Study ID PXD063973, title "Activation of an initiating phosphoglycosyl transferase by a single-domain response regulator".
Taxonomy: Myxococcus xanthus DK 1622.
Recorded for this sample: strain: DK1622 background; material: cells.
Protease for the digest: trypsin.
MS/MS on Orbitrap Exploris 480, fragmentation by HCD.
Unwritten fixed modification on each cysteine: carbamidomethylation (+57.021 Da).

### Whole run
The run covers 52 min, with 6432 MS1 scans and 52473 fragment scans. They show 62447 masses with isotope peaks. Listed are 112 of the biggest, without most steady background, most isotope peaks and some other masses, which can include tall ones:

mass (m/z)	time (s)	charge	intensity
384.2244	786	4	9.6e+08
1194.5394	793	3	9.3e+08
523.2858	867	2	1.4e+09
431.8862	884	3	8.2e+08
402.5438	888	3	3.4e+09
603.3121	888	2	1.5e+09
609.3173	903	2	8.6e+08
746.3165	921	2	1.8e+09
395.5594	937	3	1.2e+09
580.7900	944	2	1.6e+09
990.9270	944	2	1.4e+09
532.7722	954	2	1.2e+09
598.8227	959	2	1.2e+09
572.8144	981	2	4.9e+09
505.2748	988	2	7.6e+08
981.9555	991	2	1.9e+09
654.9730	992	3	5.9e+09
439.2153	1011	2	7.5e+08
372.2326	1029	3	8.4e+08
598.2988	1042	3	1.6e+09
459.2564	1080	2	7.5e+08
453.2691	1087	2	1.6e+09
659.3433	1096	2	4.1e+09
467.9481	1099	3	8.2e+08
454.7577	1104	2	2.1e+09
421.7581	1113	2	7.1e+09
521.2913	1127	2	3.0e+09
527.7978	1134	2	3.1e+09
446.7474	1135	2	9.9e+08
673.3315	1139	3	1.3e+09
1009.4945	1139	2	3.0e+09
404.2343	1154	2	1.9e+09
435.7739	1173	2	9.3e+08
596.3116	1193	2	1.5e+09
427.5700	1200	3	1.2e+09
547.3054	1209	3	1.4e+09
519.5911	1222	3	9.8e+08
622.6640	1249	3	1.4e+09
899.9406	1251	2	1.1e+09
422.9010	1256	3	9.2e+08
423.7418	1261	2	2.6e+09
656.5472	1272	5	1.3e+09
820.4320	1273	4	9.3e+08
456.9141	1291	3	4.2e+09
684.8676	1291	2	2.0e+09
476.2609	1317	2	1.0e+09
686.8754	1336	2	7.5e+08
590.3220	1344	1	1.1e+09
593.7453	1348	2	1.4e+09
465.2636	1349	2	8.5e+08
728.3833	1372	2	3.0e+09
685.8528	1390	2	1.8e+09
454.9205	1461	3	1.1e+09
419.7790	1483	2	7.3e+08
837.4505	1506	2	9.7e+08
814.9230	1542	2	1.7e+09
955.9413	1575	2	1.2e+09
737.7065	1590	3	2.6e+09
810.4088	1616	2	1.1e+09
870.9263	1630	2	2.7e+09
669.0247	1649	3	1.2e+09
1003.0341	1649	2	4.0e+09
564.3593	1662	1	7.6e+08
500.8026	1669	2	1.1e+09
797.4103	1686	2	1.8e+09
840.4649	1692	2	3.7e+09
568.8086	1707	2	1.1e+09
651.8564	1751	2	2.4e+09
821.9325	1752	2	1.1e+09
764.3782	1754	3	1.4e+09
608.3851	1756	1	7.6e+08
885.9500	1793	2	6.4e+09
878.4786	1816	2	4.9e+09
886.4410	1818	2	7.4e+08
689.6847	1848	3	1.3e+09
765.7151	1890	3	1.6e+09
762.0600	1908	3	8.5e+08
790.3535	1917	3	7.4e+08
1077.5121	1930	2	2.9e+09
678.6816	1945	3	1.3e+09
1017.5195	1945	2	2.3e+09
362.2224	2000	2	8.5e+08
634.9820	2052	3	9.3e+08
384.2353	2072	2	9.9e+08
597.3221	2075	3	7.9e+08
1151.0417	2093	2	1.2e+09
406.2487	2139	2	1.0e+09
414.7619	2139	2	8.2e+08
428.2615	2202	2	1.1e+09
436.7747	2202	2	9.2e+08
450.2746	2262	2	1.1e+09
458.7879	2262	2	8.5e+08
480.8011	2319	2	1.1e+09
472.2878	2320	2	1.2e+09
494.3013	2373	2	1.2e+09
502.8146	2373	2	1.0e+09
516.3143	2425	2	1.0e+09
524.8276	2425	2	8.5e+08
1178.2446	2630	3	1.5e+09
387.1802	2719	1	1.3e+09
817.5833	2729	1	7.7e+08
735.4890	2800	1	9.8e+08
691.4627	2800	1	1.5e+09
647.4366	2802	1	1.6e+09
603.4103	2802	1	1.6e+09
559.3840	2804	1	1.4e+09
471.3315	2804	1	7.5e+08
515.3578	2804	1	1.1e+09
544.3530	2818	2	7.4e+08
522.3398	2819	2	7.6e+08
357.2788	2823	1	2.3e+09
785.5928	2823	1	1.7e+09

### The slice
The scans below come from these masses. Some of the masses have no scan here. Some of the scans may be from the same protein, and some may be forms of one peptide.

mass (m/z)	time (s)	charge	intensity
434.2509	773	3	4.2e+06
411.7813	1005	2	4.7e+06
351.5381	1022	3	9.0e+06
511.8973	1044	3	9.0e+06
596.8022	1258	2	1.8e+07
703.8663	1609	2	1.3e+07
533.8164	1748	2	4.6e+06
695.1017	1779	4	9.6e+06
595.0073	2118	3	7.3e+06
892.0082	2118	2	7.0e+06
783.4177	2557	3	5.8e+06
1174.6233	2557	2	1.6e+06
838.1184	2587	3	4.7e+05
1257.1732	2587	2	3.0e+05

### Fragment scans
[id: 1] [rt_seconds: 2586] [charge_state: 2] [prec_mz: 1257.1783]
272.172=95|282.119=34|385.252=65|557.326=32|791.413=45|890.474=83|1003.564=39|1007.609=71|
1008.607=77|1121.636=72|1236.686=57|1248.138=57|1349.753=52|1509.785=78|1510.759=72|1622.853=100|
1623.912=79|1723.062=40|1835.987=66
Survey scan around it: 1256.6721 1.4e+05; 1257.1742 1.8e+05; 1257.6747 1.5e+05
Annotated peaks:
272.172 y2 +PR
385.252 y3 +L
1007.609 y9
1121.636 y10 +N
1236.686 y11 +D
1349.753 y12 +L
1509.785 y13 +C
1622.853 y14 +L
1835.987 y16 +NV
791.413 b7
890.474 b8 +V
1003.564 b9 +L
1248.138 parent-17^2
1008.607 y9+i
Peptide: VPFYGLNVLCLDNPNVQALLPR selected as M+1
Match confidence: 90%
Could also be: none in contention
Protein: UDP-N-acetylmuramate--L-alanine ligase (murC, Q1D0T1)

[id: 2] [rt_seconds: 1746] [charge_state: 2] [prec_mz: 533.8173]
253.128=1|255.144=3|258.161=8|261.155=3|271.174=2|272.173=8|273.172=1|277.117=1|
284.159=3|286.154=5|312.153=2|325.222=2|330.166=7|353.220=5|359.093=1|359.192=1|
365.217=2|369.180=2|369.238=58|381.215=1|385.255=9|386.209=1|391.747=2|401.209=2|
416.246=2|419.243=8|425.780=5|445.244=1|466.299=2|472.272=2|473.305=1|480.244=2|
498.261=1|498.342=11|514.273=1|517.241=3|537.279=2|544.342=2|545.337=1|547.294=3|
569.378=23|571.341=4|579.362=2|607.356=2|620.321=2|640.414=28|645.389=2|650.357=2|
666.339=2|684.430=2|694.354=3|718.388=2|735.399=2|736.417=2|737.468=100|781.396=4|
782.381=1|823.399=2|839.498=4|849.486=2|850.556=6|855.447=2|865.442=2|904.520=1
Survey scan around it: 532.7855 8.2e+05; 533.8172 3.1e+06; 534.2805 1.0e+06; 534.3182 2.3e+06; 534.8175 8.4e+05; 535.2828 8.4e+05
Annotated peaks:
272.173 y2 +PR
385.255 y3 +L
498.342 y4 +L
569.378 y5 +A
640.414 y6 +A
737.468 y7 +P
369.238 y7^2
850.556 y8 +L
425.780 y8^2
330.166 b3 +TDL
498.261 b5 +PA
255.144 y2-17
312.153 b3-18
480.244 b5-18
353.220 internal LPAA
Peptide: TDLPAALLPR
Match confidence: 99%
Could also be: none in contention
Protein: UDP-N-acetylmuramate--L-alanine ligase (murC, Q1D0T1)

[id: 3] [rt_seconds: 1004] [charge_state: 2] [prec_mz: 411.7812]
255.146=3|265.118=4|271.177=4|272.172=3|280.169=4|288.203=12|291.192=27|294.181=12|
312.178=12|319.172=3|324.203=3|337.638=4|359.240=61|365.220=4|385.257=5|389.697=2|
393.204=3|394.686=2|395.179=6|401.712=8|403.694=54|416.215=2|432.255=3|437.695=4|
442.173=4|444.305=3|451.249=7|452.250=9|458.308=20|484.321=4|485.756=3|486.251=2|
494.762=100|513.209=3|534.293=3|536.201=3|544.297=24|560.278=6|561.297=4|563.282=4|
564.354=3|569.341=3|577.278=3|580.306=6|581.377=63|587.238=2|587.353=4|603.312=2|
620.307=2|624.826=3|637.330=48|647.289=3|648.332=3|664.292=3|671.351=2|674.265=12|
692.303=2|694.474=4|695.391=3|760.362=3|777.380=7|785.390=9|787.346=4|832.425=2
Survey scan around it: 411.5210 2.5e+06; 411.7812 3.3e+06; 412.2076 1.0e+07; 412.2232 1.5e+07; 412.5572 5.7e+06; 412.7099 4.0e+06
Annotated peaks:
272.172 y2 +PR
385.257 y3 +I
484.321 y4 +V
581.377 y5 +P
291.192 y5^2
255.146 y2-17
564.354 y5-17
Peptide: KIPVIPR
Match confidence: 98%
Could also be: none in contention
Protein: UDP-N-acetylmuramate--L-alanine ligase (murC, Q1D0T1)
Another precursor seems to contribute: WGQSAFK [z=2] - y2 294.181, y3 365.220, y4 452.250, y5 580.306, y6 637.330

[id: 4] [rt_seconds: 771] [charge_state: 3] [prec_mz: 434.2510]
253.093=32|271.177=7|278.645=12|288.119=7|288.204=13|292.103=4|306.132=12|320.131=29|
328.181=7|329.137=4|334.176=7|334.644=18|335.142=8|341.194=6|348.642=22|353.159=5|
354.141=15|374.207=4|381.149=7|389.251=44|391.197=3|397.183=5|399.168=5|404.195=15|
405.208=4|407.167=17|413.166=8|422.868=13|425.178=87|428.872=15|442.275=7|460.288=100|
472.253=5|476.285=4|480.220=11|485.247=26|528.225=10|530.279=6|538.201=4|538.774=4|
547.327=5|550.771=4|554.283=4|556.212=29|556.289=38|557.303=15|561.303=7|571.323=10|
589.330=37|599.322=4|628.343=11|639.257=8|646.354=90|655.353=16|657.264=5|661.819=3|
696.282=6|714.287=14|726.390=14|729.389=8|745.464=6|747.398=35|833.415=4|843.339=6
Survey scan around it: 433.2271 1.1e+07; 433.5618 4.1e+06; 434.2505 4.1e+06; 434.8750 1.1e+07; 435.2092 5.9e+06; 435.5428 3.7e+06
Annotated peaks:
341.194 y3 +HGK
485.247 y5 +GS
556.289 y6 +A
278.645 y6^2
655.353 y7 +V
328.181 y7^2
726.390 y8 +A
530.279 y11^2 +YAV
476.285 b4
745.464 b7 +VAV
Peptide: LKYAVAVAGSHGK
Match confidence: 90%
Could also be: none in contention
Protein: UDP-N-acetylmuramate--L-alanine ligase (murC, Q1D0T1)
Another precursor seems to contribute: HDTAMTGEATLR [z=3] - b2 253.093, y2 288.204, b3 354.141, y3 389.251, b4 425.178, y4 460.288, y5 589.330, y6 646.354, b6 657.264, b7 714.287, y7 747.398

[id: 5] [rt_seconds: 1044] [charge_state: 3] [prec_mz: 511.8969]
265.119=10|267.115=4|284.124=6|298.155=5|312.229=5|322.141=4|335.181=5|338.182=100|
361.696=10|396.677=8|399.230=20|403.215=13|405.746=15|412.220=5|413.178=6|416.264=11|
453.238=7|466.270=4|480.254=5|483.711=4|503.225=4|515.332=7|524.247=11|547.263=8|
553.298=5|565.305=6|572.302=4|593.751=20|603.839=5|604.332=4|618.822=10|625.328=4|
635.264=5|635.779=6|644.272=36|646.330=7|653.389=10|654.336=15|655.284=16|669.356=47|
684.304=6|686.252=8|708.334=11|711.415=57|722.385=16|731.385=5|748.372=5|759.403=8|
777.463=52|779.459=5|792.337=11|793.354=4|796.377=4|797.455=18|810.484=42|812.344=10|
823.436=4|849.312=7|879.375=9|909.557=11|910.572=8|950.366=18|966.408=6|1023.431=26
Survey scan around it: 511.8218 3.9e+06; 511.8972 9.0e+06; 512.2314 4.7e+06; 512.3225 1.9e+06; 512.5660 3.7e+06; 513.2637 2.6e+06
Annotated peaks:
338.182 y2 +YR
524.247 y4 +AD
655.284 y5 +M
792.337 y6 +H
396.677 y6^2
879.375 y7 +S
966.408 y8 +S
483.711 y8^2
1023.431 y9 +G
593.751 y10^2 +Y
644.272 y11^2 +T
635.264 y11-18^2
322.141 internal TYG
Peptide: FVTYGSSHMADYR
Match confidence: 99%
Could also be: none in contention
Protein: UDP-N-acetylmuramate--L-alanine ligase (murC, Q1D0T1)
Another precursor seems to contribute: FRDQVEDEVIQR [z=3] - y3 416.264, y4 515.332, b4 547.263, b5 646.330, y6 759.403

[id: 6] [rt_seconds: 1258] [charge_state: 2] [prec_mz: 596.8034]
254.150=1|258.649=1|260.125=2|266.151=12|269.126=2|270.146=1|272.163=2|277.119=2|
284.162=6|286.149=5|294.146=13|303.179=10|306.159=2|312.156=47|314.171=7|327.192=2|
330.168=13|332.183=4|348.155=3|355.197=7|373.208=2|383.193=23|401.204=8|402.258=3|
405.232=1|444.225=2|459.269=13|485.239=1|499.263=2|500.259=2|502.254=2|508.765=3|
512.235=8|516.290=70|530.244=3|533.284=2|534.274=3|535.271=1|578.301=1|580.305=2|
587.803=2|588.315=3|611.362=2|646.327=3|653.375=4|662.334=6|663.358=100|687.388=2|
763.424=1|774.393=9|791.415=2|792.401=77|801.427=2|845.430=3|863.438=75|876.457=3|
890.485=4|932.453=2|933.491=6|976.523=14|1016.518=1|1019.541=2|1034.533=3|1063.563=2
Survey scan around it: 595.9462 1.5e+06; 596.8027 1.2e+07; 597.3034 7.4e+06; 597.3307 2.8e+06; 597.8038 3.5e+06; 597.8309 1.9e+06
Annotated peaks:
303.179 y2 +QR
459.269 y4 +GV
516.290 y5 +G
258.649 y5^2
663.358 y6 +F
332.183 y6^2
792.401 y7 +E
863.438 y8 +A
976.523 y9 +L
1063.563 y10 +S
330.168 b3 +ESL
401.204 b4 +A
530.244 b5 +E
286.149 y2-17
499.263 y5-17
646.327 y6-17
774.393 y7-18
845.430 y8-18
312.156 b3-18
383.193 b4-18
512.235 b5-18
373.208 a4
502.254 a5
587.803 parent-18^2
254.150 internal SLA-18
272.163 internal SLA
277.119 internal EF
314.171 internal LAE
348.155 internal AEF
Peptide: ESLAEFGGVQR
Match confidence: 99%
Could also be: none in contention
Protein: UDP-N-acetylmuramate--L-alanine ligase (murC, Q1D0T1)

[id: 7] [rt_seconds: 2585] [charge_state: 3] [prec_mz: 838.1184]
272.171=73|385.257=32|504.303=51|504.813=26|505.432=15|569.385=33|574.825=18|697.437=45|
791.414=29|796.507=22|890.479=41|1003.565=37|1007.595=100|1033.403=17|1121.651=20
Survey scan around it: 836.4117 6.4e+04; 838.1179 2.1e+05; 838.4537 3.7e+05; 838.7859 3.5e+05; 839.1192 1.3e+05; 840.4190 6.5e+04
Annotated peaks:
272.171 y2 +PR
385.257 y3 +L
569.385 y5 +AL
697.437 y6 +Q
796.507 y7 +V
1007.595 y9 +PN
504.303 y9^2
1121.651 y10 +N
791.414 b7
890.479 b8 +V
1003.565 b9 +L
Peptide: VPFYGLNVLCLDNPNVQALLPR
Match confidence: 90%
Could also be: none in contention
Protein: UDP-N-acetylmuramate--L-alanine ligase (murC, Q1D0T1)

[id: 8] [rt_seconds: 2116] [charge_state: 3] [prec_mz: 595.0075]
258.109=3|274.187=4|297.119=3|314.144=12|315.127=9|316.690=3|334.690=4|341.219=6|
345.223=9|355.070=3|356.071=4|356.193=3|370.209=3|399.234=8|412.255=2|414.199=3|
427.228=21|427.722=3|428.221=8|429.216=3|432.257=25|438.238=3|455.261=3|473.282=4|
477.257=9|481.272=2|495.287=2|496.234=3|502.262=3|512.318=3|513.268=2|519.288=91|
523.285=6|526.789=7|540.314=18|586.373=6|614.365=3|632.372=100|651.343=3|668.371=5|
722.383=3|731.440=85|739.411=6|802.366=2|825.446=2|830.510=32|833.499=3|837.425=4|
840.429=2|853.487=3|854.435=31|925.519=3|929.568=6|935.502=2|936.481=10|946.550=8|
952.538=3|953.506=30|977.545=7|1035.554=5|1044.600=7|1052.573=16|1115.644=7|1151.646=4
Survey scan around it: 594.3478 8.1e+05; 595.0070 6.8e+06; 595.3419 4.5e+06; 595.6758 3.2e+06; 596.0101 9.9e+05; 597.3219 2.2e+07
Annotated peaks:
274.187 y2 +VR
345.223 y3 +A
432.257 y4 +S
519.288 y5 +S
632.372 y6 +I
316.690 y6^2
731.440 y7 +V
830.510 y8 +V
929.568 y9 +V
1044.600 y10 +D
1115.644 y11 +A
314.144 b3 +AQN
427.228 b4 +L
540.314 b5 +I
668.371 b6 +Q
739.411 b7 +A
854.435 b8 +D
953.506 b9 +V
1052.573 b10 +V
1151.646 b11 +V
502.262 y5-17
614.365 y6-18
297.119 b3-17
523.285 b5-17
651.343 b6-17
722.383 b7-17
935.502 b9-18
936.481 b9-17
1035.554 b10-17
399.234 a4
512.318 a5
315.127 internal QAD
341.219 internal NLI
356.193 internal QNL
414.199 internal QADV
Peptide: AQNLIQADVVVISSAVR
Match confidence: 99%
Could also be: none in contention
Protein: UDP-N-acetylmuramate--L-alanine ligase (murC, Q1D0T1)

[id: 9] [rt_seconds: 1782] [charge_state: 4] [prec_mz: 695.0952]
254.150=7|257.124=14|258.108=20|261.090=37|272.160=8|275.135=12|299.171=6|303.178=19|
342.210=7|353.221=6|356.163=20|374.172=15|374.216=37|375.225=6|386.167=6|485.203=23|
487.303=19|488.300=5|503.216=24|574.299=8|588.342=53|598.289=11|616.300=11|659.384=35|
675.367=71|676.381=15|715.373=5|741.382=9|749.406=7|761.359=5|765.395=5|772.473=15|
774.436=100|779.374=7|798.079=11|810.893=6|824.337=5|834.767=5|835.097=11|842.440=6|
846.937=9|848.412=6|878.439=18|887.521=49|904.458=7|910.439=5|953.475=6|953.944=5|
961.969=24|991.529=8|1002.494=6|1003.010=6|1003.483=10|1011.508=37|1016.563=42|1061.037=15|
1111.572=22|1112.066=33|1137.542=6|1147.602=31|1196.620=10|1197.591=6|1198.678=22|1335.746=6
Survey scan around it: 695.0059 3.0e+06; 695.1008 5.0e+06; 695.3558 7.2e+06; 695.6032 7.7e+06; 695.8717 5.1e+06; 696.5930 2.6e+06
Annotated peaks:
303.178 y3 +GAR
374.216 y4 +A
487.303 y5 +L
588.342 y6 +T
659.384 y7 +A
772.473 y8 +L
1198.678 y12
1335.746 y13 +H
846.937 y16^2 +YGH
904.458 y17^2 +D
961.969 y18^2 +D
1011.508 y19^2 +V
1061.037 y20^2 +V
1111.572 y21^2 +T
741.382 y21^3
1196.620 y23^2 +GI
798.079 y23^3
258.108 b3 +GEA
386.167 b4 +Q
953.944 b18^2
1003.483 b19^2 +V
1002.494 y19-18^2
1003.010 y19-17^2
953.475 b10-17
1137.542 b22-17^2
254.150 internal GIT-18
257.124 internal AQG
272.160 internal GIT
299.171 internal QGI
1112.066 y21^2+i
Peptide: GEAQGITVVDDYGHHPTEVLATLAGAR
Match confidence: 90%
Could also be: none in contention
Protein: UDP-N-acetylmuramate--L-alanine ligase (murC, Q1D0T1)

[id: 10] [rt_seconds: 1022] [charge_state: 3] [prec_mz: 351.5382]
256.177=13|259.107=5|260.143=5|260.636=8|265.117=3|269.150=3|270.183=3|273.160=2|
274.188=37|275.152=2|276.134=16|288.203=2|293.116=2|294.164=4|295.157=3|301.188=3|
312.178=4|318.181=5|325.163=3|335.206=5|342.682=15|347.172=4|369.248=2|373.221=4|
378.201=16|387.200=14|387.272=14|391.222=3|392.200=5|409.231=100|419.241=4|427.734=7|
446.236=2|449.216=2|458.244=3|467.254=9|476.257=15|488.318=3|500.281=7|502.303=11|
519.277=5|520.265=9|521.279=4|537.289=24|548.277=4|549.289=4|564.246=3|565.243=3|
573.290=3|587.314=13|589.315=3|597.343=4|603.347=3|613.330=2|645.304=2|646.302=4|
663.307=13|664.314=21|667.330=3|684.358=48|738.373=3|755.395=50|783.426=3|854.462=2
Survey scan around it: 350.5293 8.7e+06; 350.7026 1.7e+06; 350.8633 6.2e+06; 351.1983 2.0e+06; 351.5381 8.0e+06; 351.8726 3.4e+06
Annotated peaks:
312.178 y2 +HR
409.231 y3 +P
537.289 y4 +Q
269.150 y4^2
684.358 y5 +F
342.682 y5^2
755.395 y6 +A
378.201 y6^2
854.462 y7 +V
427.734 y7^2
369.248 b4
391.222 y3-18
392.200 y3-17
519.277 y4-18
520.265 y4-17
260.636 y4-17^2
667.330 y5-17
738.373 y6-17
270.183 internal VVA
276.134 internal FQ
318.181 internal VAF
347.172 internal AFQ
446.236 internal VAFQ
Peptide: VVVAFQPHR
Match confidence: 99%
Could also be: none in contention
Protein: UDP-N-acetylmuramate--L-alanine ligase (murC, Q1D0T1)

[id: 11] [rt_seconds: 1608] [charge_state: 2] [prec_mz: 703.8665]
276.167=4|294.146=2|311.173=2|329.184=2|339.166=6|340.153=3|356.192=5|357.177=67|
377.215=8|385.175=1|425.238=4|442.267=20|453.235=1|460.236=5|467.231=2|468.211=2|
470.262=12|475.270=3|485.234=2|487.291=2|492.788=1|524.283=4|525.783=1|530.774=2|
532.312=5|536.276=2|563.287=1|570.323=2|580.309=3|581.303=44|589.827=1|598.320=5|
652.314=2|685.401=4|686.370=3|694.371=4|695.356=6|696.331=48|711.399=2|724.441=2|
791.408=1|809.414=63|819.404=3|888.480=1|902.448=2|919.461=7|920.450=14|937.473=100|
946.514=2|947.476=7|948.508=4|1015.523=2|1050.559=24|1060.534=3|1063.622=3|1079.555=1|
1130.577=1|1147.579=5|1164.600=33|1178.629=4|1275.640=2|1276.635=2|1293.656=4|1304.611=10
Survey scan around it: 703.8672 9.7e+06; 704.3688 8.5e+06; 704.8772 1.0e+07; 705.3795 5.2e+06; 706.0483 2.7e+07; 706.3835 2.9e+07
Annotated peaks:
276.167 y2 +TR
377.215 y3 +T
524.283 y4 +F
581.303 y5 +G
696.331 y6 +D
809.414 y7 +L
937.473 y8 +Q
1050.559 y9 +I
525.783 y9^2
1164.600 y10 +N
357.177 b3 +LEN
470.262 b4 +I
598.320 b5 +Q
711.399 b6 +L
791.408 y7-18
919.461 y8-18
920.450 y8-17
460.236 y8-18^2
1147.579 y10-17
1275.640 y11-18
339.166 b3-18
340.153 b3-17
453.235 b4-17
580.309 b5-18
694.371 b6-17
329.184 a3
442.267 a4
570.323 a5
695.356 parent-17^2
356.192 internal NIQ
485.234 internal ENIQ
1276.635 y11-18+i
Peptide: LENIQLDGFTTR
Match confidence: 99%
Could also be: none in contention
Protein: UDP-N-acetylmuramate--L-alanine ligase (murC, Q1D0T1)

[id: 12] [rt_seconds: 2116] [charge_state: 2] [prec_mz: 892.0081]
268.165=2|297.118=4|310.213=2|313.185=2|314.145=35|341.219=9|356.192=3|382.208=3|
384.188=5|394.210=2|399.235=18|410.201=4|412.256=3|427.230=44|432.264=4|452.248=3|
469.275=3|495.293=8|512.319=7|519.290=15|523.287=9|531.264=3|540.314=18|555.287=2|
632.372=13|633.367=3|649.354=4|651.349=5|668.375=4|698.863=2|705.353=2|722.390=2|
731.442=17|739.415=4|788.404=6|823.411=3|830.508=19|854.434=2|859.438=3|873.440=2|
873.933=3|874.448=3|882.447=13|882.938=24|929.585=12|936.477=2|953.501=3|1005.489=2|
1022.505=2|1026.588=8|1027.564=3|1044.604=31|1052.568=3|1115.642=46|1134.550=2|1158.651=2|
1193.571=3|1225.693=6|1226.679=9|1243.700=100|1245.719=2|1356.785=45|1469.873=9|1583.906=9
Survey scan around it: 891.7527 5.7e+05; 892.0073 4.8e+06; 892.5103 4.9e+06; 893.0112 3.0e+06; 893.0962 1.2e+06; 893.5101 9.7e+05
The same neutral mass as scan 8, at another charge and at about the same time. Shared peaks include scan 8's b10, y5, y6, y7, y8, y9, y10 and y11.
Annotated peaks:
519.290 y5
632.372 y6 +I
731.442 y7 +V
830.508 y8 +V
929.585 y9 +V
1044.604 y10 +D
1115.642 y11 +A
1243.700 y12 +Q
1356.785 y13 +I
1469.873 y14 +L
1583.906 y15 +N
314.145 b3 +AQN
427.230 b4 +L
540.314 b5 +I
668.375 b6 +Q
739.415 b7 +A
854.434 b8 +D
953.501 b9 +V
1052.568 b10 +V
1026.588 y10-18
1027.564 y10-17
1225.693 y12-18
1226.679 y12-17
297.118 b3-17
410.201 b4-17
523.287 b5-17
651.349 b6-17
722.390 b7-17
936.477 b9-17
399.235 a4
512.319 a5
313.185 internal IQA
341.219 internal NLI
356.192 internal QNL
469.275 internal QNLI
Peptide: AQNLIQADVVVISSAVR
Match confidence: 99%
Could also be: none in contention
Protein: UDP-N-acetylmuramate--L-alanine ligase (murC, Q1D0T1)

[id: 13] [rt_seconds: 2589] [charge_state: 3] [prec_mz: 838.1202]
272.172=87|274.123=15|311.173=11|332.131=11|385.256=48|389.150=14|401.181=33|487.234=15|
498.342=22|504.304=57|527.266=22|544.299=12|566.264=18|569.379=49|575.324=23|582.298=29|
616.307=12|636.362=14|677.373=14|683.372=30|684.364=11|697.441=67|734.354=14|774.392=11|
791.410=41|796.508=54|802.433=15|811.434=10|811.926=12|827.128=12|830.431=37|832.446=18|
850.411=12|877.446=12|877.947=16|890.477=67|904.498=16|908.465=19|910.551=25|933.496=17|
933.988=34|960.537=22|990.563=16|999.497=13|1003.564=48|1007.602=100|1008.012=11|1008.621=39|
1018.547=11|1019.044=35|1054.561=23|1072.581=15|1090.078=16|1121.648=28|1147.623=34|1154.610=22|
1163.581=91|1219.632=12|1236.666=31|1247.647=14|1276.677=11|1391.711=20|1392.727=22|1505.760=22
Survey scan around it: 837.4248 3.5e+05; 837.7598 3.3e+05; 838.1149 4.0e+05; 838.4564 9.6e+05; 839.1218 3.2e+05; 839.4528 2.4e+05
Same precursor as scan 7 and at about the same time. Recurring here: that scan's y2, y3, y5, y6, y7, y9, y9^2 and y10.
Annotated peaks:
272.172 y2 +PR
385.256 y3 +L
498.342 y4 +L
569.379 y5 +A
697.441 y6 +Q
796.508 y7 +V
910.551 y8 +N
1007.602 y9 +P
504.304 y9^2
1121.648 y10 +N
1236.666 y11 +D
677.373 b6
791.410 b7 +N
890.477 b8 +V
1003.564 b9 +L
1163.581 b10 +C
1276.677 b11 +L
1391.711 b12 +D
1505.760 b13 +N
990.563 y9-17
1219.632 y11-17
774.392 b7-17
832.446 parent-17^3
274.123 internal LC
311.173 internal PNV
389.150 internal CLD
487.234 internal NVLC
Peptide: VPFYGLNVLCLDNPNVQALLPR
Match confidence: 99%
Could also be: none in contention
Protein: UDP-N-acetylmuramate--L-alanine ligase (murC, Q1D0T1)

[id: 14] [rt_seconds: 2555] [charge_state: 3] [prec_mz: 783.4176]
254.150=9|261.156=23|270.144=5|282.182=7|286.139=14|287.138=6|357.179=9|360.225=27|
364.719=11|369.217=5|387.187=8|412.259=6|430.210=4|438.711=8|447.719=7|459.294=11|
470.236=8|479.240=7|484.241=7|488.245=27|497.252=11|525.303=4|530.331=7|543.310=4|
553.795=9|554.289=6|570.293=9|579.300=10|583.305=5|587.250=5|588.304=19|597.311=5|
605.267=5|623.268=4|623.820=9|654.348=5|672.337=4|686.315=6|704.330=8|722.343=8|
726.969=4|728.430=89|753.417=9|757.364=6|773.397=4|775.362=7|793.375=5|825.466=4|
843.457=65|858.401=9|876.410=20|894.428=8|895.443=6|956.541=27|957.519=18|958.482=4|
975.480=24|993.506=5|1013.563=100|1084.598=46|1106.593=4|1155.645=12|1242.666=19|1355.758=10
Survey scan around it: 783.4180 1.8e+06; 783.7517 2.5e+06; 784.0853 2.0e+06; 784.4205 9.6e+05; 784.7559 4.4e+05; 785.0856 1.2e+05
Annotated peaks:
261.156 y3 +GGK
360.225 y4 +V
459.294 y5 +V
530.331 y6 +A
728.430 y8 +PT
364.719 y8^2
843.457 y9 +D
956.541 y10 +L
1013.563 y11 +G
1084.598 y12 +A
1155.645 y13 +A
1242.666 y14 +S
1355.758 y15 +L
623.268 b6
722.343 b7 +V
793.375 b8 +A
894.428 b9 +T
286.139 b3-18
387.187 b4-18
605.267 b6-18
704.330 b7-18
775.362 b8-18
876.410 b9-18
975.480 b10-18
270.144 internal PTA
357.179 internal AGLD
369.217 internal PTAV
525.303 internal PTAVVG
Peptide: TTTTSMVATVLSAAGLDPTAVVGGK
Match confidence: 99%
Could also be: none in contention
Protein: UDP-N-acetylmuramate--L-alanine ligase (murC, Q1D0T1)

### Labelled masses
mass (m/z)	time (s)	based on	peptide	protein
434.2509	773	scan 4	LKYAVAVAGSHGK	murC
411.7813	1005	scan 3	KIPVIPR	murC
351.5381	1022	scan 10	VVVAFQPHR	murC
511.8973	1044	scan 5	FVTYGSSHMADYR	murC
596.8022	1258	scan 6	ESLAEFGGVQR	murC
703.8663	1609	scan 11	LENIQLDGFTTR	murC
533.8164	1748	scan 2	TDLPAALLPR	murC
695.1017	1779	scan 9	GEAQGITVVDDYGHHPTEVLATLAGAR	murC
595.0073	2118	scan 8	AQNLIQADVVVISSAVR	murC
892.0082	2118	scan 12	AQNLIQADVVVISSAVR	murC
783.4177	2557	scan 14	TTTTSMVATVLSAAGLDPTAVVGGK	murC
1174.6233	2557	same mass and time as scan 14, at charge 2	TTTTSMVATVLSAAGLDPTAVVGGK	murC
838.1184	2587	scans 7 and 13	VPFYGLNVLCLDNPNVQALLPR	murC
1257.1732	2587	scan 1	VPFYGLNVLCLDNPNVQALLPR selected as M+1	murC

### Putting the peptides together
- Scans 1, 2, 3, 4, 5, 6, 7, 8, 9, 10, 11, 12, 13 and 14: 11 peptides of UDP-N-acetylmuramate--L-alanine ligase (murC, Q1D0T1). These scans cover residues 69-85, 98-104, 114-151, 216-237, 242-266, 311-321, 327-353, 360-368 and 429-438 of its 472 residues.